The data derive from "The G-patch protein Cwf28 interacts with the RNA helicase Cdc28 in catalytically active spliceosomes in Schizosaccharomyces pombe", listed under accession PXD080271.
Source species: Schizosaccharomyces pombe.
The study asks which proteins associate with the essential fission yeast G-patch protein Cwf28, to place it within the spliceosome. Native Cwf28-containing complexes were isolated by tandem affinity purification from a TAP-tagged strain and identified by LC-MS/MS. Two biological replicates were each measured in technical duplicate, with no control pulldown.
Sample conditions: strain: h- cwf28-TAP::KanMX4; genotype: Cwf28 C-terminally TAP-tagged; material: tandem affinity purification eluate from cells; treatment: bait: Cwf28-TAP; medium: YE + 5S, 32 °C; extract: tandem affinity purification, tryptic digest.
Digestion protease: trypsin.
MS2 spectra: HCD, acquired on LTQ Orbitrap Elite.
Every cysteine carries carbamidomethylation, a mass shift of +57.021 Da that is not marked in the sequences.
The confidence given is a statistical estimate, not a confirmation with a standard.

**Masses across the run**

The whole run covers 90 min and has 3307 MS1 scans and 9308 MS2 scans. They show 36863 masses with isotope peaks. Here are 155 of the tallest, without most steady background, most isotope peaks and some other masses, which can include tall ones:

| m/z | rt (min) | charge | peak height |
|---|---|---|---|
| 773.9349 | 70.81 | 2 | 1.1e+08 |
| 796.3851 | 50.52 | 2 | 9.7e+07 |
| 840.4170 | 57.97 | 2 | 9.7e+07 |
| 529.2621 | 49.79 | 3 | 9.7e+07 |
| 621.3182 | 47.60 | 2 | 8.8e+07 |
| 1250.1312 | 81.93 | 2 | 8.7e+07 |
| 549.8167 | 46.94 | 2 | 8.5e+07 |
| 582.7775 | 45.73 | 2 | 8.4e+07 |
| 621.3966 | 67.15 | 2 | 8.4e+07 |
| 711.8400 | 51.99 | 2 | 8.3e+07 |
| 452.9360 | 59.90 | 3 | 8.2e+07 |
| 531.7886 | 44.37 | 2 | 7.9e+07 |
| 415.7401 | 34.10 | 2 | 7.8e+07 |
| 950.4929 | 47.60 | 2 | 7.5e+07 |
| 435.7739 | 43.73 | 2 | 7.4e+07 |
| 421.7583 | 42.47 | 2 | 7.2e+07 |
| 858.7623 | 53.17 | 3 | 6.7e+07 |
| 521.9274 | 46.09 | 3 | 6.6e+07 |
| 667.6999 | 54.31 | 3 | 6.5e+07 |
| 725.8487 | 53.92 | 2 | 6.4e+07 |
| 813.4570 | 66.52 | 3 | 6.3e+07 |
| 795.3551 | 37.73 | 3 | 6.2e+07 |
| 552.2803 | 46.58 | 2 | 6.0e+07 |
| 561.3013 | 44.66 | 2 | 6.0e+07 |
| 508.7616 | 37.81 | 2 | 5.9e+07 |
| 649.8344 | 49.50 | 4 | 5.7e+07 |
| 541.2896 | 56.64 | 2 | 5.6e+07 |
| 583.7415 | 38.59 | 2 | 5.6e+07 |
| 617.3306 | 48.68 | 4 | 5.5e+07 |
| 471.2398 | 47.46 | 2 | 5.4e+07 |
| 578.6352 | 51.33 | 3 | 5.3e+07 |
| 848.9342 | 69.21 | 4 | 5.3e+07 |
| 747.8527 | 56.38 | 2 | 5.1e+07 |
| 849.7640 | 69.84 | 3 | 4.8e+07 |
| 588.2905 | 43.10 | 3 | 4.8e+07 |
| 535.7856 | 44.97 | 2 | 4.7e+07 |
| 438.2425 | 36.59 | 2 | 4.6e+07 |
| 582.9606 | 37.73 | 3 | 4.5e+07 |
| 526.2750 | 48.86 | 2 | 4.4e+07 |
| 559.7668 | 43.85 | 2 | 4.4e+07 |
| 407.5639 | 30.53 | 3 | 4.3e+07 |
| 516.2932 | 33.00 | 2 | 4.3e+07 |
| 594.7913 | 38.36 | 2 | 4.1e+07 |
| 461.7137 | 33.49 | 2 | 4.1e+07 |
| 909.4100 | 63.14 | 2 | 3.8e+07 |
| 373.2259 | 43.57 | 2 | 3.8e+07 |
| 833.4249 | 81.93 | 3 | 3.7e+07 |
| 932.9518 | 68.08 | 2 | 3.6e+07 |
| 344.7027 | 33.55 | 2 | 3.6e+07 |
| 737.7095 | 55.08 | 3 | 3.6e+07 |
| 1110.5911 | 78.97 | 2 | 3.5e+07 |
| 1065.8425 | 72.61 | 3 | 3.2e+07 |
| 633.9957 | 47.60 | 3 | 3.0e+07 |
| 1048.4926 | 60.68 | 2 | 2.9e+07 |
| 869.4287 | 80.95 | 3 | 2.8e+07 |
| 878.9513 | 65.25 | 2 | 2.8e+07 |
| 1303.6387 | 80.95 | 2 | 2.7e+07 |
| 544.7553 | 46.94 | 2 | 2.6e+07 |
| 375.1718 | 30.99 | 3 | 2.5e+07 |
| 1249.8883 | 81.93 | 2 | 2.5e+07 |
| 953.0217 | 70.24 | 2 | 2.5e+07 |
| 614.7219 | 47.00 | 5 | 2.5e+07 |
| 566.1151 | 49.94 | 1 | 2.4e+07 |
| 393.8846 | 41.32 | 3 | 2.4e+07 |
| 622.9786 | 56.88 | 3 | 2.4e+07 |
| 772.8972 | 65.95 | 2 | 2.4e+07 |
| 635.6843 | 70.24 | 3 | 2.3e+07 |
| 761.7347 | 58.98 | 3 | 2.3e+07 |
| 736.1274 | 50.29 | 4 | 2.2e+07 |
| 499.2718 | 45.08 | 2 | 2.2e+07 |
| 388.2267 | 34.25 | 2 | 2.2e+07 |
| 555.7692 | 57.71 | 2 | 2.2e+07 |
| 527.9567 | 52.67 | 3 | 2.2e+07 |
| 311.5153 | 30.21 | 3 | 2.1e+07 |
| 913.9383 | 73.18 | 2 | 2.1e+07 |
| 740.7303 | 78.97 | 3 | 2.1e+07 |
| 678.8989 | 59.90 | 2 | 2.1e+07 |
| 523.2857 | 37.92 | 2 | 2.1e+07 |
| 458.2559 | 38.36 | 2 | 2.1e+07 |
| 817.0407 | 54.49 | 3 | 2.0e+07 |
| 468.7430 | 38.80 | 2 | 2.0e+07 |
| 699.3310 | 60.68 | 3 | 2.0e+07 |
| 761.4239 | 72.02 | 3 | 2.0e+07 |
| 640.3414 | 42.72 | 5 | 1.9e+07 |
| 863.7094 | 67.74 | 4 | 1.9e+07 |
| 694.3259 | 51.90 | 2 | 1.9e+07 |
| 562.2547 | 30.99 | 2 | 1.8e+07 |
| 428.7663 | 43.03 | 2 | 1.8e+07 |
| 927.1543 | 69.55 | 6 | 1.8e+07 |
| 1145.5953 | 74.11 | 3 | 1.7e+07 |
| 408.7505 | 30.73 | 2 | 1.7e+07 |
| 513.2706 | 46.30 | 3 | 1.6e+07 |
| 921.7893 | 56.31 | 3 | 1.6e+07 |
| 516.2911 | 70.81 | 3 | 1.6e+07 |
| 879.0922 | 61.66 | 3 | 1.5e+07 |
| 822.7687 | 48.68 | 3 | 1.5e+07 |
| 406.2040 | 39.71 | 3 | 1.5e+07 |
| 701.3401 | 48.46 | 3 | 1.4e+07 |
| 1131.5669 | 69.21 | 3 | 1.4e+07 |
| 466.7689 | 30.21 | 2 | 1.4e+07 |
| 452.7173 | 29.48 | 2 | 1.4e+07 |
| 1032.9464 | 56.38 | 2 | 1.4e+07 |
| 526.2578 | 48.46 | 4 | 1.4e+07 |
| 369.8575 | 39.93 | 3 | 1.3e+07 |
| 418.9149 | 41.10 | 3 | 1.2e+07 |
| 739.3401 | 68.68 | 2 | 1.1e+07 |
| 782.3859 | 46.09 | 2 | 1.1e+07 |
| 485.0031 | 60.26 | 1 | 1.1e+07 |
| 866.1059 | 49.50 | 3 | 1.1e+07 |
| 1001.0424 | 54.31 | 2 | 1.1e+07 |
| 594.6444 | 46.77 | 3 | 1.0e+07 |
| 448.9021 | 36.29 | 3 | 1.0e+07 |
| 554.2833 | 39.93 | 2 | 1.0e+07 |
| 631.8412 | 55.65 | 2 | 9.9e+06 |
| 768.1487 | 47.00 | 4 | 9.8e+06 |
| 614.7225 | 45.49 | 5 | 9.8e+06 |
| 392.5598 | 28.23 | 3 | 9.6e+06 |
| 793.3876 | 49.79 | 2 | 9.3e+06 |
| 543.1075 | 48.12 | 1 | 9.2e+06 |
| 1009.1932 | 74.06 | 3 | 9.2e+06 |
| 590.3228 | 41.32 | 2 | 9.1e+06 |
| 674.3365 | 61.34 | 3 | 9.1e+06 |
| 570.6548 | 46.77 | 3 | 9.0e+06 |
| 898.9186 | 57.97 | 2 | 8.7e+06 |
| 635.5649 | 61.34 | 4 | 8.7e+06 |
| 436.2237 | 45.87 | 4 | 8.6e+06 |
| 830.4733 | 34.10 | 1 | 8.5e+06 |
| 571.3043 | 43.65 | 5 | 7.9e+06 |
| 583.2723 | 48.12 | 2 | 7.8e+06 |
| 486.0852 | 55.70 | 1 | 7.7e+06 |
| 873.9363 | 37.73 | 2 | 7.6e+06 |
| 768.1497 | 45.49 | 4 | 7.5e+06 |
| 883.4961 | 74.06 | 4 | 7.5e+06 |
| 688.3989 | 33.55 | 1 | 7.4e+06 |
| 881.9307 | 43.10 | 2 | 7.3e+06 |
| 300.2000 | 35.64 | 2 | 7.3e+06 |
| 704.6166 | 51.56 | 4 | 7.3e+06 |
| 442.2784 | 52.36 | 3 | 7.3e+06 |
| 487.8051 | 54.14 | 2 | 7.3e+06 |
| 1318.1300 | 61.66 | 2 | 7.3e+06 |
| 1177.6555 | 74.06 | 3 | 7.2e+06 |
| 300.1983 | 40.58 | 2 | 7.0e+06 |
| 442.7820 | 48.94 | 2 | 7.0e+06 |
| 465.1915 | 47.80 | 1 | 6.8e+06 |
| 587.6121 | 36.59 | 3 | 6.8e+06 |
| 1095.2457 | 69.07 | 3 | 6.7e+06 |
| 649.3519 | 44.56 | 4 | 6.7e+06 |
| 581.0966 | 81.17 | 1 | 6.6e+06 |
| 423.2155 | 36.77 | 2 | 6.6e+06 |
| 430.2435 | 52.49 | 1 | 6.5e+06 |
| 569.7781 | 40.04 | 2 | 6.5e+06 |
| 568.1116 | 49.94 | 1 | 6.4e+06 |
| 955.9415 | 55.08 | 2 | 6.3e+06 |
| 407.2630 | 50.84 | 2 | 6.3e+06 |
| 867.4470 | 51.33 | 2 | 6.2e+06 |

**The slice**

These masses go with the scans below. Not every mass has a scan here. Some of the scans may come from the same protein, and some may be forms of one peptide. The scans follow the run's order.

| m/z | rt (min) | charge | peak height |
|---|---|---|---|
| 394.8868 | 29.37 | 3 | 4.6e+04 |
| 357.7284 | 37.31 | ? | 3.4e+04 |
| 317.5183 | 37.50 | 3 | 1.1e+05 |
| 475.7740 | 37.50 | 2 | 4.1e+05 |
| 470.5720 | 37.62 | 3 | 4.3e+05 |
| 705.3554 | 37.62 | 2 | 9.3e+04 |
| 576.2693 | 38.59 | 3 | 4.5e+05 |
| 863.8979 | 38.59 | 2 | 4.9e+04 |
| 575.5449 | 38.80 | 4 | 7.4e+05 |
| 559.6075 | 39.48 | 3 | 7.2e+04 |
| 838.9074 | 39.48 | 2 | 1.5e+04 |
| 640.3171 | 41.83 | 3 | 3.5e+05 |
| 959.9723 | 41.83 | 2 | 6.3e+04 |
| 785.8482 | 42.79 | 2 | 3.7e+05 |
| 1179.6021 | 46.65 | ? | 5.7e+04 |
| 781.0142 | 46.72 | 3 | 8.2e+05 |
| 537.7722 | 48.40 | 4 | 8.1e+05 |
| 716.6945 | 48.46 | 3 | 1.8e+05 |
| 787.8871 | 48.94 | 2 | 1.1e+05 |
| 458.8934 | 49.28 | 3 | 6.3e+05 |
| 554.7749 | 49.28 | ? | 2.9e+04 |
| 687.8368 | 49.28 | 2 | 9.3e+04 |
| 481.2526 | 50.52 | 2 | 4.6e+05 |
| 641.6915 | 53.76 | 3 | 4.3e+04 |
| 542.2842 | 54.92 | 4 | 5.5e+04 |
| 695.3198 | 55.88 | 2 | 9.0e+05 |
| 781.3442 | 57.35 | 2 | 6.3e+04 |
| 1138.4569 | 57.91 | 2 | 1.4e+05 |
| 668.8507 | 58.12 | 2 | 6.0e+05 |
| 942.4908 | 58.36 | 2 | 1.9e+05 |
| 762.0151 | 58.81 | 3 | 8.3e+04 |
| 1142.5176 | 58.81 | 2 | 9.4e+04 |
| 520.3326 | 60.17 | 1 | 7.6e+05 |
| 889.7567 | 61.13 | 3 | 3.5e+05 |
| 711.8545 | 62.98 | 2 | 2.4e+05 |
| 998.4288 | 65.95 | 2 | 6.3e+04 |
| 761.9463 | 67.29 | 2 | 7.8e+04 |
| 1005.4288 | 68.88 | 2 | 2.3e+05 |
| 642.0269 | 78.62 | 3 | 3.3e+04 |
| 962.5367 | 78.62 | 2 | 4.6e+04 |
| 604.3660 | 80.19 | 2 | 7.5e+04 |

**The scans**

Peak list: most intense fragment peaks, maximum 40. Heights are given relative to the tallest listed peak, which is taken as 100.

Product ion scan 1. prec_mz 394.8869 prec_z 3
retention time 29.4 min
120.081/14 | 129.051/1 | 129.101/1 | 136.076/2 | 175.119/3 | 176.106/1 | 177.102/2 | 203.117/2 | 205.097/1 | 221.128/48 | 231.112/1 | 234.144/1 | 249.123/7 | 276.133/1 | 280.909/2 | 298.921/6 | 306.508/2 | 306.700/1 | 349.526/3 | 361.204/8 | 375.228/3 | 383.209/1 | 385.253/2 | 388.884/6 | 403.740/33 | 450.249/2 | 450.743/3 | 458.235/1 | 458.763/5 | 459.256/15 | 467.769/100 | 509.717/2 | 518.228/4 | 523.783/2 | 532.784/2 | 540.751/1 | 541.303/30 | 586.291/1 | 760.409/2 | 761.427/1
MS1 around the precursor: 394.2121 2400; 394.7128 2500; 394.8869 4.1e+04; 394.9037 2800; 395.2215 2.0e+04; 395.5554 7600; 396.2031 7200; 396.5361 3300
Putative peptide: TFQGHARPIR
Match confidence: confident, 99%
Next best: -
Marked peaks: 175.119 y1, 385.253 y3, 306.700 y5^2, 375.228 y6^2, 403.740 y7^2, 467.769 y8^2, 541.303 y9^2, 361.204 y9^3, 249.123 b2, 459.256 y8-17^2, 532.784 y9-17^2, 231.112 b2-18, 221.128 a2, 388.884 parent-18^3, 276.133 internal FQ, 120.081 imm. F

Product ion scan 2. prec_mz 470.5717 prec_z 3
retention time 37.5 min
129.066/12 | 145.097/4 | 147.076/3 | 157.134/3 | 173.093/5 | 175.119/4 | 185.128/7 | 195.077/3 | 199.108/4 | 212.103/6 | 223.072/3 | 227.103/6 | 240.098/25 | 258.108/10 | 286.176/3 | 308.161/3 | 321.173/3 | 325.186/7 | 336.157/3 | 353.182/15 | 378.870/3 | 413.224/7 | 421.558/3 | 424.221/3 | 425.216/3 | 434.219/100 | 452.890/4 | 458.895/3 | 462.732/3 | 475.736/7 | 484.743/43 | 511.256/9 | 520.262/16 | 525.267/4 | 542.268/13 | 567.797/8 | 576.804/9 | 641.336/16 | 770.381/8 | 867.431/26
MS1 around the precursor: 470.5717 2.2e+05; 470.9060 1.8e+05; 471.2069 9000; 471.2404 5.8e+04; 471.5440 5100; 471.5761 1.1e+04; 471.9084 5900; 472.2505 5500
Putative peptide: EQLATPEVETHR
Match confidence: confident, 99%
Next best: -
Marked peaks: 175.119 y1, 413.224 y3, 542.268 y4, 641.336 y5, 321.173 y5^2, 770.381 y6, 867.431 y7, 434.219 y7^2, 484.743 y8^2, 520.262 y9^2, 576.804 y10^2, 258.108 b2, 425.216 y7-18^2, 475.736 y8-18^2, 511.256 y9-18^2, 567.797 y10-18^2, 240.098 b2-18, 353.182 b3-18, 424.221 b4-18, 525.267 b5-18, 145.097 internal AT-28, 157.134 internal LA-28, 173.093 internal AT, 185.128 internal LA, 199.108 internal TP, 227.103 internal PE, 286.176 internal LAT

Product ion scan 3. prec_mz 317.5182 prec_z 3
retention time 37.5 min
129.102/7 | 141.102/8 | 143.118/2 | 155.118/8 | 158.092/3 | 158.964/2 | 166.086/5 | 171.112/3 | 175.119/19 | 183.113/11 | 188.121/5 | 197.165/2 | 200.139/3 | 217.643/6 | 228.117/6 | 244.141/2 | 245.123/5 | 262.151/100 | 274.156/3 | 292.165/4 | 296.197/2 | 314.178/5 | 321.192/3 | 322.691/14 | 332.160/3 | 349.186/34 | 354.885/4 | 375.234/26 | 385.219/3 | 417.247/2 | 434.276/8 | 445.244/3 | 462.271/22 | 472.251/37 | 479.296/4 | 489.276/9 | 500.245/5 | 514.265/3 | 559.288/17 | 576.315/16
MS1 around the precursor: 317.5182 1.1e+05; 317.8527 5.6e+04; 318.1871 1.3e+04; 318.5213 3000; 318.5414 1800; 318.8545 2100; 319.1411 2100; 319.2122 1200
Putative peptide: KYGLNISR
Match confidence: confident, 99%
Next best: -
Marked peaks: 175.119 y1, 262.151 y2, 375.234 y3, 188.121 y3^2, 489.276 y4, 292.165 b2, 349.186 b3, 462.271 b4, 576.315 b5, 158.092 y1-17, 244.141 y2-18, 245.123 y2-17, 472.251 y4-17, 274.156 b2-18, 332.160 b3-17, 445.244 b4-17, 559.288 b5-17, 321.192 a3, 434.276 a4, 143.118 internal GL-28, 171.112 internal GL

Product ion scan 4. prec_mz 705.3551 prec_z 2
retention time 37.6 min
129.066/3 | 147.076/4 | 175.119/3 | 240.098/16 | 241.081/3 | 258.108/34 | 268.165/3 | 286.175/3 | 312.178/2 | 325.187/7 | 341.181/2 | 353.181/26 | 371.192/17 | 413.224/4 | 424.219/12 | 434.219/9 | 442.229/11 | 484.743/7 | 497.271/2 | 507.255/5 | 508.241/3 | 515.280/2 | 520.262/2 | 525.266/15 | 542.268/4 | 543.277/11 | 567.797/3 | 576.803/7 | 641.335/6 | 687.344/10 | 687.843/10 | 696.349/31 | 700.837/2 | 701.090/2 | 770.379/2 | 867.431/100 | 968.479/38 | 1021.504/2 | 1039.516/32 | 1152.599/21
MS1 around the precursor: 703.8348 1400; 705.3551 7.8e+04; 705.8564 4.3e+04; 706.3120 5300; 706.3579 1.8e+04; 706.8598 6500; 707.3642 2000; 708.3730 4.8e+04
Same neutral mass as scan 2, at another charge and at about the same time. Shared peaks include scan 2's y4, y5, y6, y7, y7^2, y8^2, y9^2 and y10^2.
Putative peptide: EQLATPEVETHR
Match confidence: confident, 99%
Next best: -
Marked peaks: 175.119 y1, 312.178 y2, 413.224 y3, 542.268 y4, 641.335 y5, 770.379 y6, 867.431 y7, 434.219 y7^2, 968.479 y8, 484.743 y8^2, 1039.516 y9, 520.262 y9^2, 1152.599 y10, 576.803 y10^2, 258.108 b2, 371.192 b3, 442.229 b4, 543.277 b5, 1021.504 y9-18, 567.797 y10-18^2, 240.098 b2-18, 241.081 b2-17, 353.181 b3-18, 424.219 b4-18, 525.266 b5-18, 515.280 a5, 696.349 parent-18^2, 268.165 internal LAT-18, 286.175 internal LAT

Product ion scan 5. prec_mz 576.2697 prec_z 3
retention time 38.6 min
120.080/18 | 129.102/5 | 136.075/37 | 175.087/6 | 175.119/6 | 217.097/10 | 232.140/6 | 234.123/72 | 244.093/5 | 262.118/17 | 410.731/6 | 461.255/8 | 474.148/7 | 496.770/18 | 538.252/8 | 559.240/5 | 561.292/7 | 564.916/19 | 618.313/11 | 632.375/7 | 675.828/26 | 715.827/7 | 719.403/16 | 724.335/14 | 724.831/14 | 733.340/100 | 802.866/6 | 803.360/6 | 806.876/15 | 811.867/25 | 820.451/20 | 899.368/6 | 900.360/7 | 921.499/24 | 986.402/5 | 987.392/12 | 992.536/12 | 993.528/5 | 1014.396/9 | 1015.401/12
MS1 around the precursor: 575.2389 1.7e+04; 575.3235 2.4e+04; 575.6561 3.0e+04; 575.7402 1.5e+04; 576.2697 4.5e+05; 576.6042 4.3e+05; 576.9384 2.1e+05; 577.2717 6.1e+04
Putative peptide: NFDDNEATTSTDLKR
Match confidence: confident, 99%
Next best: -
Marked peaks: 175.119 y1, 632.375 y5, 719.403 y6, 820.451 y7, 410.731 y7^2, 921.499 y8, 461.255 y8^2, 992.536 y9, 496.770 y9^2, 561.292 y10^2, 618.313 y11^2, 675.828 y12^2, 733.340 y13^2, 806.876 y14^2, 538.252 y14^3, 262.118 b2, 724.335 y13-18^2, 724.831 y13-17^2, 234.123 a2, 244.093 internal NE, 474.148 internal DDNE, 120.080 imm. F

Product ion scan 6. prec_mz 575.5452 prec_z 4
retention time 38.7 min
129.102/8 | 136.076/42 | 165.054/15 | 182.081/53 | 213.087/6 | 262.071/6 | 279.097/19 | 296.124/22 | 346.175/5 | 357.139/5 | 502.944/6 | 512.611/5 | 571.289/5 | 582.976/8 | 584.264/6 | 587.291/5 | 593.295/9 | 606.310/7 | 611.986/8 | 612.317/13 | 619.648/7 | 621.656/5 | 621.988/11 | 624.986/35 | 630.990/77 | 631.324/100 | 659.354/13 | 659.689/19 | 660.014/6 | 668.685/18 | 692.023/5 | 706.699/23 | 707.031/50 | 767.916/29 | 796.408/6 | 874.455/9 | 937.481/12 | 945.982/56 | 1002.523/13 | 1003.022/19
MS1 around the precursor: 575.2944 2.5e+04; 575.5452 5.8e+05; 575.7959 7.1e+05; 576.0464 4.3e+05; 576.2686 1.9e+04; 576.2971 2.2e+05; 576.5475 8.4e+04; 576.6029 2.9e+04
Putative peptide: not identified

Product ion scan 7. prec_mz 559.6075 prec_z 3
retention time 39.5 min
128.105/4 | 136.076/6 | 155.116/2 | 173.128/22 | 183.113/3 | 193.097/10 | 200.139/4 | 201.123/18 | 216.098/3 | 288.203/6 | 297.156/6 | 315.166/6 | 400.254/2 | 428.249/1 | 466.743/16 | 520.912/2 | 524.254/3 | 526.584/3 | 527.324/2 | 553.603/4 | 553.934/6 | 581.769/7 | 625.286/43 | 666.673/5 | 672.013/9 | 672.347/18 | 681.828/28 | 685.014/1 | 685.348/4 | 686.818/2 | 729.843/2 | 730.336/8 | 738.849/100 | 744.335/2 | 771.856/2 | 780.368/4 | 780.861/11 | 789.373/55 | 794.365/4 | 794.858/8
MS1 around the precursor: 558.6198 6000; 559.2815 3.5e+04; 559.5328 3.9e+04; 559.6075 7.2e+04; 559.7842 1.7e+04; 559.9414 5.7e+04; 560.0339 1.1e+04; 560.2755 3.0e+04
Putative peptide: VTNLSDDTREEELR
Match confidence: confident, 99%
Next best: -
Marked peaks: 288.203 y2, 466.743 y7^2, 524.254 y8^2, 581.769 y9^2, 625.286 y10^2, 681.828 y11^2, 738.849 y12^2, 789.373 y13^2, 526.584 y13^3, 201.123 b2, 315.166 b3, 428.249 b4, 729.843 y12-18^2, 730.336 y12-17^2, 780.368 y13-18^2, 780.861 y13-17^2, 183.113 b2-18, 297.156 b3-18, 173.128 a2, 400.254 a4, 553.603 parent-18^3, 553.934 parent-17^3, 216.098 internal TN

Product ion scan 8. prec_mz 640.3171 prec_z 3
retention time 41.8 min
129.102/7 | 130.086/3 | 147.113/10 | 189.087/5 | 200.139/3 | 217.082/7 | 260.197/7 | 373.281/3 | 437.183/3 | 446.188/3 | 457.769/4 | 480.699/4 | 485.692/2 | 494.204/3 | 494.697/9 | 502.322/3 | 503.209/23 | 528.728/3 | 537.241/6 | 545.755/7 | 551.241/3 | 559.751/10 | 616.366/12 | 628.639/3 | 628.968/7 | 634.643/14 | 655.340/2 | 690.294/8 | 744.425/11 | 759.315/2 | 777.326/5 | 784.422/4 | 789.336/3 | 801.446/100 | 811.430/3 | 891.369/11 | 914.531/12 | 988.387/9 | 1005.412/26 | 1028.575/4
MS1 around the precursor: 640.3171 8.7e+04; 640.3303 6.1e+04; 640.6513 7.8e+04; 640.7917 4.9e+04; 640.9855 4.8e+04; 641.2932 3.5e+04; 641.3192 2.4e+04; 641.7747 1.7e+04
Putative peptide: SEKDTESNNLGQNELLK
Match confidence: confident, 99%
Next best: -
Marked peaks: 147.113 y1, 260.197 y2, 373.281 y3, 502.322 y4, 616.366 y5, 744.425 y6, 801.446 y7, 914.531 y8, 457.769 y8^2, 1028.575 y9, 217.082 b2, 690.294 b6, 777.326 b7, 891.369 b8, 446.188 b8^2, 1005.412 b9, 503.209 b9^2, 559.751 b10^2, 129.102 y1-18, 130.086 y1-17, 784.422 y7-17, 759.315 b7-18, 437.183 b8-18^2, 988.387 b9-17, 494.204 b9-18^2, 494.697 b9-17^2, 551.241 b10-17^2, 189.087 a2, 634.643 parent-17^3

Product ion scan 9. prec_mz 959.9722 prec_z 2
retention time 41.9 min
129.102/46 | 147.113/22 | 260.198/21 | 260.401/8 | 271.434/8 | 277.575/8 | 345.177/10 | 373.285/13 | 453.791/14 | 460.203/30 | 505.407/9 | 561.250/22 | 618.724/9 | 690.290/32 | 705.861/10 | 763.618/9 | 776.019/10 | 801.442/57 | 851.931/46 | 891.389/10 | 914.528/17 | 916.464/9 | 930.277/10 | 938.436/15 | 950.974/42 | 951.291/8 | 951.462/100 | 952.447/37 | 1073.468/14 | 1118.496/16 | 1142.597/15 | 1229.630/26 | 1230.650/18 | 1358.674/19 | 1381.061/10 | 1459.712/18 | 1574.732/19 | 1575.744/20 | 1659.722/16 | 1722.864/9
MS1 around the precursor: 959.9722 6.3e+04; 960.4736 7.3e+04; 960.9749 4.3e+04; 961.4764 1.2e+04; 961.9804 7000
The same neutral mass as scan 8, in a different charge state and at about the same time. Shared peaks include scan 8's b6, y1, y2, y3, y7 and y8.
Putative peptide: SEKDTESNNLGQNELLK
Match confidence: confident, 99%
Next best: -
Marked peaks: 147.113 y1, 260.198 y2, 373.285 y3, 801.442 y7, 914.528 y8, 1142.597 y10, 1229.630 y11, 1358.674 y12, 1459.712 y13, 851.931 y15^2, 916.464 y16^2, 345.177 b3, 460.203 b4, 561.250 b5, 690.290 b6, 1118.496 b10, 1659.722 b15, 129.102 y1-18, 950.974 parent-18^2, 951.462 parent-17^2

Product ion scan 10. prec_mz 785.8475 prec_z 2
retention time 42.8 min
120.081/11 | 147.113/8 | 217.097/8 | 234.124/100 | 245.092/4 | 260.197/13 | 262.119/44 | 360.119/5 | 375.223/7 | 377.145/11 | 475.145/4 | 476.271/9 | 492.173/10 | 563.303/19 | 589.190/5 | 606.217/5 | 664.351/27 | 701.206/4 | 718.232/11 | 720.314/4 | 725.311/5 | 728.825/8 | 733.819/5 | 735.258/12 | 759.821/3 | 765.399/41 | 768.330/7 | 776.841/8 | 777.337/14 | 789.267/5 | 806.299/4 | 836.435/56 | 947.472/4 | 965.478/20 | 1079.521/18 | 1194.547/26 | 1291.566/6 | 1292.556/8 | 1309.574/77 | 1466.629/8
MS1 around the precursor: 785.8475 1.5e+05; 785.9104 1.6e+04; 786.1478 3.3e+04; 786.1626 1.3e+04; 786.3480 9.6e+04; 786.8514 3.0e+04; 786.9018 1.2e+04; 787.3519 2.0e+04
Against scan 5, the neutral mass is about 156.11 Da lighter. Recurring here: scan 5's b2. Moved by the same mass: that scan's y5 to 476.271 (y4 here), y6 to 563.303 (y5 here), y7 to 664.351 (y6 here), y8 to 765.399 (y7 here), y9 to 836.435 (y8 here).
Putative peptide: NFDDNEATTSTDLK
Match confidence: confident, 99%
Next best: -
Marked peaks: 147.113 y1, 260.197 y2, 375.223 y3, 476.271 y4, 563.303 y5, 664.351 y6, 765.399 y7, 836.435 y8, 965.478 y9, 1079.521 y10, 1194.547 y11, 1309.574 y12, 728.825 y13^2, 262.119 b2, 377.145 b3, 492.173 b4, 606.217 b5, 735.258 b6, 806.299 b7, 947.472 y9-18, 1291.566 y12-18, 1292.556 y12-17, 720.314 y13-17^2, 245.092 b2-17, 360.119 b3-17, 475.145 b4-17, 589.190 b5-17, 718.232 b6-17, 789.267 b7-17, 234.124 a2, 776.841 parent-18^2, 777.337 parent-17^2, 120.081 imm. F

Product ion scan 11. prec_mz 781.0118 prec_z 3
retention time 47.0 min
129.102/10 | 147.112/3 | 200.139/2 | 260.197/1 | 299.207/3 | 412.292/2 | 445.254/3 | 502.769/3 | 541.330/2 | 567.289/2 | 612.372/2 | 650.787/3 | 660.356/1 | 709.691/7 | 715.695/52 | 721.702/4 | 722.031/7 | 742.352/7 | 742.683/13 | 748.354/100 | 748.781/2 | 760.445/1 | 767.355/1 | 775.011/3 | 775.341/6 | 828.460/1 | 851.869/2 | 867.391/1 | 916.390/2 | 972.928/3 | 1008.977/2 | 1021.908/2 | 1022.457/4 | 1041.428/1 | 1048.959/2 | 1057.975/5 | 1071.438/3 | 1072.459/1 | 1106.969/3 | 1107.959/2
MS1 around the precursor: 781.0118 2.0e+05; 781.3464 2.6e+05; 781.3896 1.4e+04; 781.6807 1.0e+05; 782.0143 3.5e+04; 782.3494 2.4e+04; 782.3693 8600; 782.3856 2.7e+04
Putative peptide: no reliable match

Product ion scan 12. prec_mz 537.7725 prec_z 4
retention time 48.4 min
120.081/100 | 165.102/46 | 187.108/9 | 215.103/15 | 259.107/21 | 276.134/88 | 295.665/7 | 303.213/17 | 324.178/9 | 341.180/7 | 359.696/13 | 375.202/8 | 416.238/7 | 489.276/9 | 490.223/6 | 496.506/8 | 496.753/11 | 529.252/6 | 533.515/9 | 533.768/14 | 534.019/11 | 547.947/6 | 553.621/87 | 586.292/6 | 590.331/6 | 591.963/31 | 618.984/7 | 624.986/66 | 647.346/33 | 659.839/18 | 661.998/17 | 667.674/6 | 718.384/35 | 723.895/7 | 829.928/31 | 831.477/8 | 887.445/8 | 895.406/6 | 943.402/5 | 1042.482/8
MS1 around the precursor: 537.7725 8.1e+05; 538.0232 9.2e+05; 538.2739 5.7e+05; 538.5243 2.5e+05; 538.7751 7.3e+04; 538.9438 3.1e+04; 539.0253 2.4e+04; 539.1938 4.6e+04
Putative peptide: FQVDPDKPNEFLAGTADKR
Match confidence: confident, 99%
Next best: -
Marked peaks: 303.213 y2, 489.276 y4, 590.331 y5, 295.665 y5^2, 647.346 y6, 324.178 y6^2, 718.384 y7, 359.696 y7^2, 831.477 y8, 416.238 y8^2, 659.839 y12^2, 723.895 y13^2, 829.928 y15^2, 553.621 y15^3, 887.445 y16^2, 591.963 y16^3, 624.986 y17^3, 667.674 y18^3, 276.134 b2, 375.202 b3, 259.107 b2-17, 533.515 parent-17^4, 187.108 internal VD-28, 215.103 internal VD, 341.180 internal PDK, 120.081 imm. F, 533.768 parent-17^4 iso1, 534.019 parent-17^4 iso2

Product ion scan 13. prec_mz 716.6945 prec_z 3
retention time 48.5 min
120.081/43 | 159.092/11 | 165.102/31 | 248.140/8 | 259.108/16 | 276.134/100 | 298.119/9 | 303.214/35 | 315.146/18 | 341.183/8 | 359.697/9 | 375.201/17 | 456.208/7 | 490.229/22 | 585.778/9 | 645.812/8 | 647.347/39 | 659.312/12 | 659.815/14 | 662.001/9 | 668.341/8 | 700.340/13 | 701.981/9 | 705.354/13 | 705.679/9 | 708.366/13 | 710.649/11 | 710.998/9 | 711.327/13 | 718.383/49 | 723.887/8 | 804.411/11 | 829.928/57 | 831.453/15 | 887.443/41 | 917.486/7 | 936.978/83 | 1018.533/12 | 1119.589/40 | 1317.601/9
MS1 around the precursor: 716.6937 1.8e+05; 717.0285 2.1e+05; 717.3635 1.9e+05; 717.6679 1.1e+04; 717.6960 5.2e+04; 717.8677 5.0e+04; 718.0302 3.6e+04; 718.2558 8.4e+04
Same neutral mass as scan 12, at another charge and at about the same time. The peaks in common include that scan's b3, y2, y6, y7, y7^2, y13^2, y15^2 and y16^2.
Putative peptide: FQVDPDKPNEFLAGTADKR
Match confidence: confident, 99%
Next best: -
Marked peaks: 303.214 y2, 647.347 y6, 718.383 y7, 359.697 y7^2, 723.887 y13^2, 829.928 y15^2, 887.443 y16^2, 936.978 y17^2, 276.134 b2, 375.201 b3, 490.229 b4, 585.778 b10^2, 1317.601 b11, 659.312 b11^2, 259.108 b2-17, 248.140 a2, 341.183 internal PDK, 456.208 internal DPDK, 120.081 imm. F, 659.815 b11^2 iso1

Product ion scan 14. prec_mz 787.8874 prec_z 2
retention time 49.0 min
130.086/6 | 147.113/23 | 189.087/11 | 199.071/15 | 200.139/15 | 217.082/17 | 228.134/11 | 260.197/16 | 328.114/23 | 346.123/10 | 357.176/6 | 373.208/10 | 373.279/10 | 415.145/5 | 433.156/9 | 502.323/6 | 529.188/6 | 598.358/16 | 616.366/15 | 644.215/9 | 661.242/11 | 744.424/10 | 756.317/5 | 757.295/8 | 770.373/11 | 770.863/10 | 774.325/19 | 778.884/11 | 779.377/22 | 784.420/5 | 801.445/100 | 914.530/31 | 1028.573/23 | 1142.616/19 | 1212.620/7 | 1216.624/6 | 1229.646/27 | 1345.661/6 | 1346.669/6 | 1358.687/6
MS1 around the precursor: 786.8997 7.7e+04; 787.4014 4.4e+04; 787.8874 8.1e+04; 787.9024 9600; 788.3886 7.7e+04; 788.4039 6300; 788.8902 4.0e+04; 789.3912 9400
Relative to scan 8, this peptide measures about 344.17 Da lighter. Recurring here: scan 8's y2, y3, y4, y5, y6, y7, y8 and y9. Moved by the same mass: that scan's b6 to 346.123 (b3 here), b7 to 433.156 (b4 here), b9 to 661.242 (b6 here).
Putative peptide: DTESNNLGQNELLK
Match confidence: confident, 99%
Next best: -
Marked peaks: 147.113 y1, 260.197 y2, 373.279 y3, 502.323 y4, 616.366 y5, 744.424 y6, 801.445 y7, 914.530 y8, 1028.573 y9, 1142.616 y10, 1229.646 y11, 1358.687 y12, 217.082 b2, 346.123 b3, 433.156 b4, 661.242 b6, 774.325 b7, 130.086 y1-17, 598.358 y5-18, 784.420 y7-17, 1212.620 y11-17, 199.071 b2-18, 328.114 b3-18, 415.145 b4-18, 529.188 b5-18, 644.215 b6-17, 756.317 b7-18, 757.295 b7-17, 189.087 a2, 778.884 parent-18^2, 779.377 parent-17^2, 200.139 internal NL-28, 228.134 internal NL, 357.176 internal NEL

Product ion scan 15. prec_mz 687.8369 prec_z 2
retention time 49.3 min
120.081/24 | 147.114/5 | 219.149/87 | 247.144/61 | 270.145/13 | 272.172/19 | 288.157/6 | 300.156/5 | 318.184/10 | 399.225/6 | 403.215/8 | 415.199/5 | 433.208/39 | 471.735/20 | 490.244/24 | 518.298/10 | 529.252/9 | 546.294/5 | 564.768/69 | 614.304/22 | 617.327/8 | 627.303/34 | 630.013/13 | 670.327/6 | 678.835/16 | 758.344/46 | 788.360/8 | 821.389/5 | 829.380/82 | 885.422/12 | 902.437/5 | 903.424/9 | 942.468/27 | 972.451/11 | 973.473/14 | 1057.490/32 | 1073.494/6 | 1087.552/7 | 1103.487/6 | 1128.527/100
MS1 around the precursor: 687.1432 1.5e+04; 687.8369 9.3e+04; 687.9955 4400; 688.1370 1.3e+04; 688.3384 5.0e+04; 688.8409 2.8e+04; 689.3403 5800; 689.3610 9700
Putative peptide: FVADIAMHSMPR
Match confidence: confident, 99%
Next best: -
Marked peaks: 272.172 y2, 403.215 y3, 490.244 y4, 627.303 y5, 758.344 y6, 829.380 y7, 415.199 y7^2, 942.468 y8, 471.735 y8^2, 1057.490 y9, 529.252 y9^2, 1128.527 y10, 564.768 y10^2, 614.304 y11^2, 247.144 b2, 318.184 b3, 433.208 b4, 546.294 b5, 617.327 b6, 885.422 b8, 972.451 b9, 1103.487 b10, 219.149 a2, 518.298 a5, 678.835 parent-18^2, 300.156 internal ADI, 399.225 internal VADI, 120.081 imm. F

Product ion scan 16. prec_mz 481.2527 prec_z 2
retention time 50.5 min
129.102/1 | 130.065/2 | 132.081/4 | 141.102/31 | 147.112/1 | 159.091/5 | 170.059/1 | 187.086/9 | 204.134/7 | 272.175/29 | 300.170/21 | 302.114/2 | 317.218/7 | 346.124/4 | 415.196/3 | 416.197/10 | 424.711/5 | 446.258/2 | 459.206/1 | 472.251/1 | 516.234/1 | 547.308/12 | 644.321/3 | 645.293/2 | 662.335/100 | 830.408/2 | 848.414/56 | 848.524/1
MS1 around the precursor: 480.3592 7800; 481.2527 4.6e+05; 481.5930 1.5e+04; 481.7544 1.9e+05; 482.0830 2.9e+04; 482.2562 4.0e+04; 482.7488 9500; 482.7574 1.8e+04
Putative peptide: LWDTELGK
Match confidence: confident, 99%
Next best: -
Marked peaks: 147.112 y1, 204.134 y2, 317.218 y3, 446.258 y4, 547.308 y5, 662.335 y6, 848.414 y7, 424.711 y7^2, 300.170 b2, 415.196 b3, 645.293 b5, 129.102 y1-18, 644.321 y6-18, 830.408 y7-18, 416.197 y7-17^2, 272.175 a2, 472.251 parent-18^2, 302.114 internal WD, 346.124 internal DTE, 459.206 internal DTEL, 159.091 imm. W

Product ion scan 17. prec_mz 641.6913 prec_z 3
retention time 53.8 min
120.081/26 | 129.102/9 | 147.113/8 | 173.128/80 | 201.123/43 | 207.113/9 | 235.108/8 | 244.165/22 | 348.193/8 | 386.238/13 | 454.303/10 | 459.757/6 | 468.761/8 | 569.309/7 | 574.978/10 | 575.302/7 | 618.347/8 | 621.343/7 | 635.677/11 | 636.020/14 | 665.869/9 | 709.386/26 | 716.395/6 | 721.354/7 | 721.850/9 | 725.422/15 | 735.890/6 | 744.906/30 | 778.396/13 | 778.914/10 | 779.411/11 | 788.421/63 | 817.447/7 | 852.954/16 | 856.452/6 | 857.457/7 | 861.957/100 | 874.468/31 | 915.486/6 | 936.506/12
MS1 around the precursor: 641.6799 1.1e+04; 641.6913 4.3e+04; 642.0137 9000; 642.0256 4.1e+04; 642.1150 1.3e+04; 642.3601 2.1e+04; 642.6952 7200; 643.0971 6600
Putative peptide: APQAKPIETIGTFDPIPK
Match confidence: probable, 90%
Next best: -
Marked peaks: 147.113 y1, 244.165 y2, 454.303 y4, 716.395 y6, 817.447 y7, 874.468 y8, 665.869 y12^2, 468.761 b9^2, 129.102 y1-18, 856.452 y8-18, 459.757 b9-18^2, 636.020 parent-17^3, 120.081 imm. F

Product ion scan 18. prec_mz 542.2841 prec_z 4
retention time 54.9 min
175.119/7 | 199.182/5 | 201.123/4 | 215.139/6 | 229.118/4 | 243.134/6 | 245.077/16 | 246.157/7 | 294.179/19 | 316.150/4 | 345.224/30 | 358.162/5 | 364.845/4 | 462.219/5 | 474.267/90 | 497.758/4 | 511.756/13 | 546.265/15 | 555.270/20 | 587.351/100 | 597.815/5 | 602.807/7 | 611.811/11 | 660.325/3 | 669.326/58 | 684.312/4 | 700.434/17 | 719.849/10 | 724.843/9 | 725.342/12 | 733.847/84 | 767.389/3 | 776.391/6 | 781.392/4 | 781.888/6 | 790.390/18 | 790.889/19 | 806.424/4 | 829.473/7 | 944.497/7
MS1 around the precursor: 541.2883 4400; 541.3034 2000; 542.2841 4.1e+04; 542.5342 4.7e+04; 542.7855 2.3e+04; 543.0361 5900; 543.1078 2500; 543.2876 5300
Putative peptide: DKNVAHSGNVSLDEIIEVAR
Match confidence: confident, 99%
Next best: -
Marked peaks: 175.119 y1, 246.157 y2, 345.224 y3, 474.267 y4, 587.351 y5, 294.179 y5^2, 700.434 y6, 829.473 y7, 944.497 y8, 462.219 b9^2, 511.756 b10^2, 555.270 b11^2, 611.811 b12^2, 669.326 b13^2, 733.847 b14^2, 790.390 b15^2, 546.265 b11-18^2, 602.807 b12-18^2, 660.325 b13-18^2, 724.843 b14-18^2, 201.123 internal SL, 215.139 internal EI-28, 229.118 internal LD, 243.134 internal EI, 245.077 internal DE, 316.150 internal SLD, 358.162 internal LDE, 725.342 b14-18^2 iso1, 790.889 b15^2 iso1

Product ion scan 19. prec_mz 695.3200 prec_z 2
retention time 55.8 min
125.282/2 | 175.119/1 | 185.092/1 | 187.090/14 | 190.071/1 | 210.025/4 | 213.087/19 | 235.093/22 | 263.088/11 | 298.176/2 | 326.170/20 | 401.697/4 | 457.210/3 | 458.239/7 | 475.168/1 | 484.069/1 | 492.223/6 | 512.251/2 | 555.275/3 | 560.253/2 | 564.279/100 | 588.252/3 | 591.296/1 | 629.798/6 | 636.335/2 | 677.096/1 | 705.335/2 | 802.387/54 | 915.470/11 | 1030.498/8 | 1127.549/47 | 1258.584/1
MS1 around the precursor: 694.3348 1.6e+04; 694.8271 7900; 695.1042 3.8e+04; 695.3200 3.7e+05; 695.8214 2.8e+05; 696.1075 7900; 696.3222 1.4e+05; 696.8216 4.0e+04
Putative peptide: no confident match

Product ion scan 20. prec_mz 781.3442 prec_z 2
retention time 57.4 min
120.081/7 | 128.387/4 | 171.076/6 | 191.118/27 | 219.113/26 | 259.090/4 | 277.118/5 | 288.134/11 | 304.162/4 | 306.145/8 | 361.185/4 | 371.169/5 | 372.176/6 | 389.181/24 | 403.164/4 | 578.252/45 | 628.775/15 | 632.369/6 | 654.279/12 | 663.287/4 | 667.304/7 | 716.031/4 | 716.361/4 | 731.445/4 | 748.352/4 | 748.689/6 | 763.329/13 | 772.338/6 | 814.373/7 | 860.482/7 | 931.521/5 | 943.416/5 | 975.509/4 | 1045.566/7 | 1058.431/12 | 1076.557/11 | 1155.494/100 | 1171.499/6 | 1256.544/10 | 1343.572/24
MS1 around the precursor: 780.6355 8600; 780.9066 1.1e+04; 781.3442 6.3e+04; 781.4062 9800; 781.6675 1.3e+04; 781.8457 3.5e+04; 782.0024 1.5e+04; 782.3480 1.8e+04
Putative peptide: AFSTPDEFSFEER
Match confidence: confident, 99%
Next best: -
Marked peaks: 304.162 y2, 667.304 y5, 814.373 y6, 943.416 y7, 1155.494 y9, 578.252 y9^2, 1256.544 y10, 628.775 y10^2, 1343.572 y11, 219.113 b2, 306.145 b3, 663.287 y11-18^2, 288.134 b3-18, 389.181 b4-18, 191.118 a2, 772.338 parent-18^2, 259.090 internal EE, 277.118 internal EF, 120.081 imm. F

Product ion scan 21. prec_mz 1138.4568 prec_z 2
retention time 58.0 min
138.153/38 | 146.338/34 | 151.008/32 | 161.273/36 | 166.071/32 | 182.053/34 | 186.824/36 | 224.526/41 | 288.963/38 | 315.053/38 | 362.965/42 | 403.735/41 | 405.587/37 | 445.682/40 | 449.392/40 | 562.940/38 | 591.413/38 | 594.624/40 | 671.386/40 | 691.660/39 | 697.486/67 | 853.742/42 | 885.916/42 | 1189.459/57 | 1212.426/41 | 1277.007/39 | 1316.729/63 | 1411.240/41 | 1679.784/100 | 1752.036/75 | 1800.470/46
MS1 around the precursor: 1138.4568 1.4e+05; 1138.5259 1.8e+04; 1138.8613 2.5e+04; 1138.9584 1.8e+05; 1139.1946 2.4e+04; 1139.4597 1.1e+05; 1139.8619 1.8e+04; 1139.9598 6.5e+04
Putative peptide: unassigned

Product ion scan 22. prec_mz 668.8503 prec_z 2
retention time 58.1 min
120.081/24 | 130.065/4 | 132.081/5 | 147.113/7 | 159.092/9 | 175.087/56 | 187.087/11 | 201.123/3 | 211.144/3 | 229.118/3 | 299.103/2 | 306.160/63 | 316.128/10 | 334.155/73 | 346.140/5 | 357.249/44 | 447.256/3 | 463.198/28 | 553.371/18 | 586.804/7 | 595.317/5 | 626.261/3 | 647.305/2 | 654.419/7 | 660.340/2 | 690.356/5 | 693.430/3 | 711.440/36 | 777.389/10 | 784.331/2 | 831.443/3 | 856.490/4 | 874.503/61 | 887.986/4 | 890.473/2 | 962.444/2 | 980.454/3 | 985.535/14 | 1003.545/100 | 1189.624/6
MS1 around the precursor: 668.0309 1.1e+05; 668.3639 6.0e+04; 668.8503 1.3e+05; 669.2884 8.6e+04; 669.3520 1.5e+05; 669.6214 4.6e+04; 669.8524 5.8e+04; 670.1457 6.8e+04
Putative peptide: FWEYGTPVPIK
Match confidence: confident, 99%
Next best: -
Marked peaks: 147.113 y1, 357.249 y3, 553.371 y5, 654.419 y6, 711.440 y7, 874.503 y8, 1003.545 y9, 1189.624 y10, 595.317 y10^2, 334.155 b2, 463.198 b3, 626.261 b4, 784.331 b6, 980.454 b8, 693.430 y7-18, 856.490 y8-18, 985.535 y9-18, 586.804 y10-17^2, 962.444 b8-18, 306.160 a2, 660.340 parent-17^2, 211.144 internal PI, 316.128 internal WE, 120.081 imm. F, 159.092 imm. W

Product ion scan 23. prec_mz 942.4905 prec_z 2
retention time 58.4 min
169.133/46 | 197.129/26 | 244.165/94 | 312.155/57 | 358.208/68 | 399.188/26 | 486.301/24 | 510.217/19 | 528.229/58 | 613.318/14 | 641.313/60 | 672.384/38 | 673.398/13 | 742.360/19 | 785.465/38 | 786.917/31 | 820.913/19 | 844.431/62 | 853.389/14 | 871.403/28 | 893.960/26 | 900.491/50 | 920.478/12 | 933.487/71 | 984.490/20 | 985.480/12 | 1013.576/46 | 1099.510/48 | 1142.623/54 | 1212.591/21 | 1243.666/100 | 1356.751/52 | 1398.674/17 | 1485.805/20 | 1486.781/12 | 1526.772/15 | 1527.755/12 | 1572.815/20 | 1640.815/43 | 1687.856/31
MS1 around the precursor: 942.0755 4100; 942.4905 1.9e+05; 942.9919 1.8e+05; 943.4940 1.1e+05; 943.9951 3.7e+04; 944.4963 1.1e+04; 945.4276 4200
Putative peptide: unidentified

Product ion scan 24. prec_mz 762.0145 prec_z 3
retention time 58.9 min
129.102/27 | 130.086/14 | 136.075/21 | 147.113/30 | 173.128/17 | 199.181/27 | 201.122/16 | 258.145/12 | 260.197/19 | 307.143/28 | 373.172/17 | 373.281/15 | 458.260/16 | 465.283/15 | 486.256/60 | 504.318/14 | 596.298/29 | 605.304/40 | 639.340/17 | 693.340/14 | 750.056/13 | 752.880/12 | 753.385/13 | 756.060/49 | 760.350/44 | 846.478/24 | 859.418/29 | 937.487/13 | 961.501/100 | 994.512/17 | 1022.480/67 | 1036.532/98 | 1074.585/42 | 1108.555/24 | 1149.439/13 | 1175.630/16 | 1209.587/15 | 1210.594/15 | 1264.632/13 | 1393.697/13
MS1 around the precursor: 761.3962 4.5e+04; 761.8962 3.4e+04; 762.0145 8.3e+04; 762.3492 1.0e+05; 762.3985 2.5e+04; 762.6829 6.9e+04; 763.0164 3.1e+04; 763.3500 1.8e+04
Putative peptide: SIACQSLDNCIYVYSAYEK
Match confidence: probable, 90%
Next best: -
Marked peaks: 147.113 y1, 760.350 y6, 859.418 y7, 1022.480 y8, 201.122 b2, 129.102 y1-18, 130.086 y1-17, 258.145 y2-18, 173.128 a2, 136.075 imm. Y
Likely co-fragmented peptide: IITHPNFNGNTLDNDIMLIK (3+, m/z 761.73): 260.197 y2, 373.281 y3, 465.283 b4, 504.318 y4, 846.478 y7, 937.487 b8, 961.501 y8, 994.512 b9, 1074.585 y9, 1108.555 b10, 1175.630 y10

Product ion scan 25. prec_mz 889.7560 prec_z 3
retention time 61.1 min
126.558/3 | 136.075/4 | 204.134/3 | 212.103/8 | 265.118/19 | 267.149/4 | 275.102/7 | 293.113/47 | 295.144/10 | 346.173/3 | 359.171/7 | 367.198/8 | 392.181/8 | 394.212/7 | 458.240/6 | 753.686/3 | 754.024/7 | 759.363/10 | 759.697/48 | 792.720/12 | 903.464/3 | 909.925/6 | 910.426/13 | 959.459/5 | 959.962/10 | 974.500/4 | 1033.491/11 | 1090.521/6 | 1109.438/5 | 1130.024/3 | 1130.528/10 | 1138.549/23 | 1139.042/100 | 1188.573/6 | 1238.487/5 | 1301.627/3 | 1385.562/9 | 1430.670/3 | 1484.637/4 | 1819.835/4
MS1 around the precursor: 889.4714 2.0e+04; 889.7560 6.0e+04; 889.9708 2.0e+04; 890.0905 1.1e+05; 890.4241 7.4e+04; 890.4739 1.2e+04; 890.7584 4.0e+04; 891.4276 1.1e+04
Putative peptide: EYVPNFVFNQEYYANTHAIYGK
Match confidence: probable, 90%
Next best: -
Marked peaks: 204.134 y2, 367.198 y3, 903.464 y8, 974.500 y9, 909.925 y15^2, 959.459 y16^2, 1138.549 y19^2, 759.363 y19^3, 293.113 b2, 392.181 b3, 1130.024 y19-17^2, 275.102 b2-18, 265.118 a2, 359.171 internal PNF, 394.212 internal FVF, 458.240 internal VPNF, 136.075 imm. Y, 910.426 y15^2 iso1, 959.962 y16^2 iso1

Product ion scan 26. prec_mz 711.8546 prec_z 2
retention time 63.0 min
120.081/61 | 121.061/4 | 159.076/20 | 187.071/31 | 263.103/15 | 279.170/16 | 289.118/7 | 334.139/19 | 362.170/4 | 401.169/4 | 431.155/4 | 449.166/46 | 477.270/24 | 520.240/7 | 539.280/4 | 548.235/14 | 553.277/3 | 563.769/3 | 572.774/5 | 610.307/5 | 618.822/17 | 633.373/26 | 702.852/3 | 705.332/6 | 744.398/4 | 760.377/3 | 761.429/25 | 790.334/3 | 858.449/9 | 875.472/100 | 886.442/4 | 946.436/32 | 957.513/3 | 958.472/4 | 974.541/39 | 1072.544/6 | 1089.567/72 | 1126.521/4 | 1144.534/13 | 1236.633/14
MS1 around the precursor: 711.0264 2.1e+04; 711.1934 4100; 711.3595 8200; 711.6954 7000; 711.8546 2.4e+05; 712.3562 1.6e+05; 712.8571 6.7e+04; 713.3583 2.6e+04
Putative peptide: ADFDEDISKRAR
Match confidence: possible, 50%
Next best: -
Marked peaks: 974.541 y8, 1089.567 y9, 1236.633 y10, 618.822 y10^2, 187.071 b2, 334.139 b3, 449.166 b4, 957.513 y8-17, 1072.544 y9-17, 610.307 y10-17^2, 431.155 b4-18, 159.076 a2, 702.852 parent-18^2, 263.103 internal DF, 120.081 imm. F

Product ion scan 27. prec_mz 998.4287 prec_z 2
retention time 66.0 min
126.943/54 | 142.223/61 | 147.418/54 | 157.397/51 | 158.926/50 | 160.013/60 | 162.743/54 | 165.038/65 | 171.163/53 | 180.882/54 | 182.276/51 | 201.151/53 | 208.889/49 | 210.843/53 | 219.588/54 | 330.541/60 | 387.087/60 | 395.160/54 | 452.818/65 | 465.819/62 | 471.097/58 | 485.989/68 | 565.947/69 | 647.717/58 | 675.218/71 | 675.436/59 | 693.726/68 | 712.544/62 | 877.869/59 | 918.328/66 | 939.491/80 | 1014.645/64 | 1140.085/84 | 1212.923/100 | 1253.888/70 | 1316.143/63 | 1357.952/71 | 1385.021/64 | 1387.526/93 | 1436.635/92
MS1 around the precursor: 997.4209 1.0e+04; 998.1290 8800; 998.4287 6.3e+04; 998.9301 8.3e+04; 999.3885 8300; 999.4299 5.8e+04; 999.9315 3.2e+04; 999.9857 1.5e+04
Putative peptide: no reliable match

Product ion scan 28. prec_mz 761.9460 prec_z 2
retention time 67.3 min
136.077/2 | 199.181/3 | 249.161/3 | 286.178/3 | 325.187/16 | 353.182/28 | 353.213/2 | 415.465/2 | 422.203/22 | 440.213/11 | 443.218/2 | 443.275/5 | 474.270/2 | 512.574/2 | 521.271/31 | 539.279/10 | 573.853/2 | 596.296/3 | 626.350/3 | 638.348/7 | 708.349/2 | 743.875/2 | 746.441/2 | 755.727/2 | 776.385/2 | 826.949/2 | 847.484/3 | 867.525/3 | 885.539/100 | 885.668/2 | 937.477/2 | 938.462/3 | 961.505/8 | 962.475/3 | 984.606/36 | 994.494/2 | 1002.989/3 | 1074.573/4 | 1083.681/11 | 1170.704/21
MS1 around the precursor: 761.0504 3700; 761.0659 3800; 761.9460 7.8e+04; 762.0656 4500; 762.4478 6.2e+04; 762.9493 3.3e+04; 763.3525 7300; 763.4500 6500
Putative peptide: [-17.0265]-QAAVSVVPSASALVIK
Match confidence: probable, 90%
Next best: -
Marked peaks: 885.539 y9, 443.275 y9^2, 984.606 y10, 1083.681 y11, 1170.704 y12, 353.182 b4, 440.213 b5, 539.279 b6, 638.348 b7, 867.525 y9-18, 422.203 b5-18, 521.271 b6-18, 325.187 a4, 286.178 internal VSV

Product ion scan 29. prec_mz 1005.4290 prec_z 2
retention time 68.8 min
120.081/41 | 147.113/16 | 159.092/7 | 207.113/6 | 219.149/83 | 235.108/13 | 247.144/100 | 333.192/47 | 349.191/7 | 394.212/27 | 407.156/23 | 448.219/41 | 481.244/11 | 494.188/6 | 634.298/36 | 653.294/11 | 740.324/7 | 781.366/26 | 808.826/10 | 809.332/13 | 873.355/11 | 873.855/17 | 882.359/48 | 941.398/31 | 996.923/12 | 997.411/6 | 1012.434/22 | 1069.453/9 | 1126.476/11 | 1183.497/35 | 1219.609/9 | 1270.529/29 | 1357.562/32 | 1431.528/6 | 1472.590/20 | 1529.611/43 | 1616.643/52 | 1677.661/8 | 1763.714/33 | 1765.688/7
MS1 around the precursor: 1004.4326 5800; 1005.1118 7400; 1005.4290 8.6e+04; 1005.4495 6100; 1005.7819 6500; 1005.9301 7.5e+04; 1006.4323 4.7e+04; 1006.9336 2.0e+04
Putative peptide: FVFSGDSSGNACFWDWK
Match confidence: confident, 99%
Next best: -
Marked peaks: 147.113 y1, 333.192 y2, 448.219 y3, 634.298 y4, 781.366 y5, 941.398 y6, 1012.434 y7, 1126.476 y8, 1183.497 y9, 1270.529 y10, 1357.562 y11, 1472.590 y12, 1529.611 y13, 1616.643 y14, 808.826 y14^2, 1763.714 y15, 882.359 y15^2, 247.144 b2, 394.212 b3, 481.244 b4, 653.294 b6, 740.324 b7, 1069.453 b11, 1677.661 b15, 873.355 y15-18^2, 219.149 a2, 996.923 parent-17^2, 207.113 internal FS-28, 235.108 internal FS, 407.156 internal FSGD, 494.188 internal CFW, 120.081 imm. F, 159.092 imm. W, 809.332 y14^2 iso1, 873.855 y15-18^2 iso1

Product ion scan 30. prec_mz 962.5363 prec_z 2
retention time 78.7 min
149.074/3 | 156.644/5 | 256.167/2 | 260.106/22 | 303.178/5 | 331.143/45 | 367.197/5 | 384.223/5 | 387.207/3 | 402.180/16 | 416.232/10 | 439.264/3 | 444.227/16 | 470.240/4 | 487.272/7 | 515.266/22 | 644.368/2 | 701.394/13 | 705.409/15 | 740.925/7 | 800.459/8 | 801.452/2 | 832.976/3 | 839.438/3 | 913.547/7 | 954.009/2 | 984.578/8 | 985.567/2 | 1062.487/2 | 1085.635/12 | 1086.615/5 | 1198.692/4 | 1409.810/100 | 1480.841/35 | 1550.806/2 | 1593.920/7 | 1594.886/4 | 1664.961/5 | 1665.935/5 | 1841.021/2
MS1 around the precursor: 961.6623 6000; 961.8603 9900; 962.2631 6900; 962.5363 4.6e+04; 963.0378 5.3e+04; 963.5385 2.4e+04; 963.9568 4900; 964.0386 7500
Putative peptide: MQAIAPNLTALVGELVGAR
Match confidence: confident, 99%
Next best: -
Marked peaks: 303.178 y3, 644.368 y6, 701.394 y7, 800.459 y8, 913.547 y9, 984.578 y10, 1085.635 y11, 1198.692 y12, 1409.810 y14, 705.409 y14^2, 1480.841 y15, 740.925 y15^2, 1593.920 y16, 1664.961 y17, 832.976 y17^2, 260.106 b2, 331.143 b3, 444.227 b4, 515.266 b5, 839.438 b8, 416.232 a4, 487.272 a5, 954.009 parent-17^2, 256.167 internal AIA, 384.223 internal QAIA

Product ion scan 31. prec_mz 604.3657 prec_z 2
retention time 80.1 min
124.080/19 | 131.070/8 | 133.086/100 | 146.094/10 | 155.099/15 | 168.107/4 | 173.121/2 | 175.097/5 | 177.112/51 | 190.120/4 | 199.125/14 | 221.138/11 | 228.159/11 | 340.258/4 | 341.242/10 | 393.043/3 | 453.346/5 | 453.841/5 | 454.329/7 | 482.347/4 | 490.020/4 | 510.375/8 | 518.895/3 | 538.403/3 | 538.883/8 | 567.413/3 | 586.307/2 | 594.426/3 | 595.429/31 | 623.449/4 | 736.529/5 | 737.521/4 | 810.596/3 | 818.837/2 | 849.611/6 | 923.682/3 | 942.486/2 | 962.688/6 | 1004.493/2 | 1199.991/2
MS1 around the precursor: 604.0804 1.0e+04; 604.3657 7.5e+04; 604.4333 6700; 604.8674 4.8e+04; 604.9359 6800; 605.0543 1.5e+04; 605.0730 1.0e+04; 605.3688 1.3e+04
Putative peptide: no reliable match

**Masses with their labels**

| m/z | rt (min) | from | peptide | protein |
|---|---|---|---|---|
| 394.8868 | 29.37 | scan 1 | TFQGHARPIR | prp17 |
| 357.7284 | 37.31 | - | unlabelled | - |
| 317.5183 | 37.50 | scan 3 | KYGLNISR | rps29 |
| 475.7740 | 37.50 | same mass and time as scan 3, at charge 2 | KYGLNISR | rps29 |
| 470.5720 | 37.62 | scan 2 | EQLATPEVETHR | prp17 |
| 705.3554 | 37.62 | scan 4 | EQLATPEVETHR | prp17 |
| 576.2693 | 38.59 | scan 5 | NFDDNEATTSTDLKR | prp17 |
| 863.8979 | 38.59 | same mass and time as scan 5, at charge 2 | NFDDNEATTSTDLKR | prp17 |
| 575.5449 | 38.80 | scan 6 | unlabelled | - |
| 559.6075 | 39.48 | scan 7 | VTNLSDDTREEELR | tif35 |
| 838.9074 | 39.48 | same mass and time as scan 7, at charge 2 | VTNLSDDTREEELR | tif35 |
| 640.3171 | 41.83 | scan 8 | SEKDTESNNLGQNELLK | prp17 |
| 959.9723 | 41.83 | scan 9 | SEKDTESNNLGQNELLK | prp17 |
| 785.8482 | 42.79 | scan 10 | NFDDNEATTSTDLK | prp17 |
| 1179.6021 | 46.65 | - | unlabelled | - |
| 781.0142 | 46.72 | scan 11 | unlabelled | - |
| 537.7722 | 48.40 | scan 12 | FQVDPDKPNEFLAGTADKR | prp17 |
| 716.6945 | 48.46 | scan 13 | FQVDPDKPNEFLAGTADKR | prp17 |
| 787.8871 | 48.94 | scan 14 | DTESNNLGQNELLK | prp17 |
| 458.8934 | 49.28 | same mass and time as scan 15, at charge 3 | FVADIAMHSMPR | prp17 |
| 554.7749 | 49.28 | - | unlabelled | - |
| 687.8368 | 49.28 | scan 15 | FVADIAMHSMPR | prp17 |
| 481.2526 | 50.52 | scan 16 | LWDTELGK | prp17 |
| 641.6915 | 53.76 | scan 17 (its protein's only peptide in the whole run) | APQAKPIETIGTFDPIPK | mrps16 (rests on one peptide) |
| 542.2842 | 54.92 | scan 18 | DKNVAHSGNVSLDEIIEVAR | rpl1201 |
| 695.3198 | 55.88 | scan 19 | unlabelled | - |
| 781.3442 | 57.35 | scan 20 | AFSTPDEFSFEER | SPAC25G10.08 |
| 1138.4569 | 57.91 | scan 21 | unlabelled | - |
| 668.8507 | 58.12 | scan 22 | FWEYGTPVPIK | prp17 |
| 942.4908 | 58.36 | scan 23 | unlabelled | - |
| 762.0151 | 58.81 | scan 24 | SIACQSLDNCIYVYSAYEK | prp17 |
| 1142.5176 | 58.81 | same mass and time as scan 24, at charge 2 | SIACQSLDNCIYVYSAYEK | prp17 |
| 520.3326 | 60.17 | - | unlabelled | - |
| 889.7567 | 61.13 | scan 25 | EYVPNFVFNQEYYANTHAIYGK | prp17 |
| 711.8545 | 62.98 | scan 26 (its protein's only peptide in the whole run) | ADFDEDISKRAR (uncertain) | cut8, if the peptide is right (rests on one peptide) |
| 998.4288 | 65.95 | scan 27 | unlabelled | - |
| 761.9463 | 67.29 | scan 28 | [-17.0265]-QAAVSVVPSASALVIK | rpl1201 |
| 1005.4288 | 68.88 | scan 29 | FVFSGDSSGNACFWDWK | prp17 |
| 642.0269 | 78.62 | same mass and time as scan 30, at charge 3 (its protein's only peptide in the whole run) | MQAIAPNLTALVGELVGAR | nop58 (rests on one peptide) |
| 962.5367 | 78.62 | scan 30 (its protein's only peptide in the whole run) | MQAIAPNLTALVGELVGAR | nop58 (rests on one peptide) |
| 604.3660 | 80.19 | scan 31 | unlabelled | - |

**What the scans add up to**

- Scans 1, 2, 4, 5, 8, 9, 10, 12, 13, 14, 15, 16, 22, 24, 25 and 29: 13 peptides of Pre-mRNA-processing factor 17 (prp17, O43071). These scans cover residues 92-113, 115-129, 184-212, 305-314, 336-343, 359-377, 422-444, 453-471 and 500-516 of its 558 residues.
- Scans 18 and 28: 2 peptides of Large ribosomal subunit protein uL11A (rpl1201, P0CT83). These scans cover residues 68-83 and 95-114 of its 165 residues.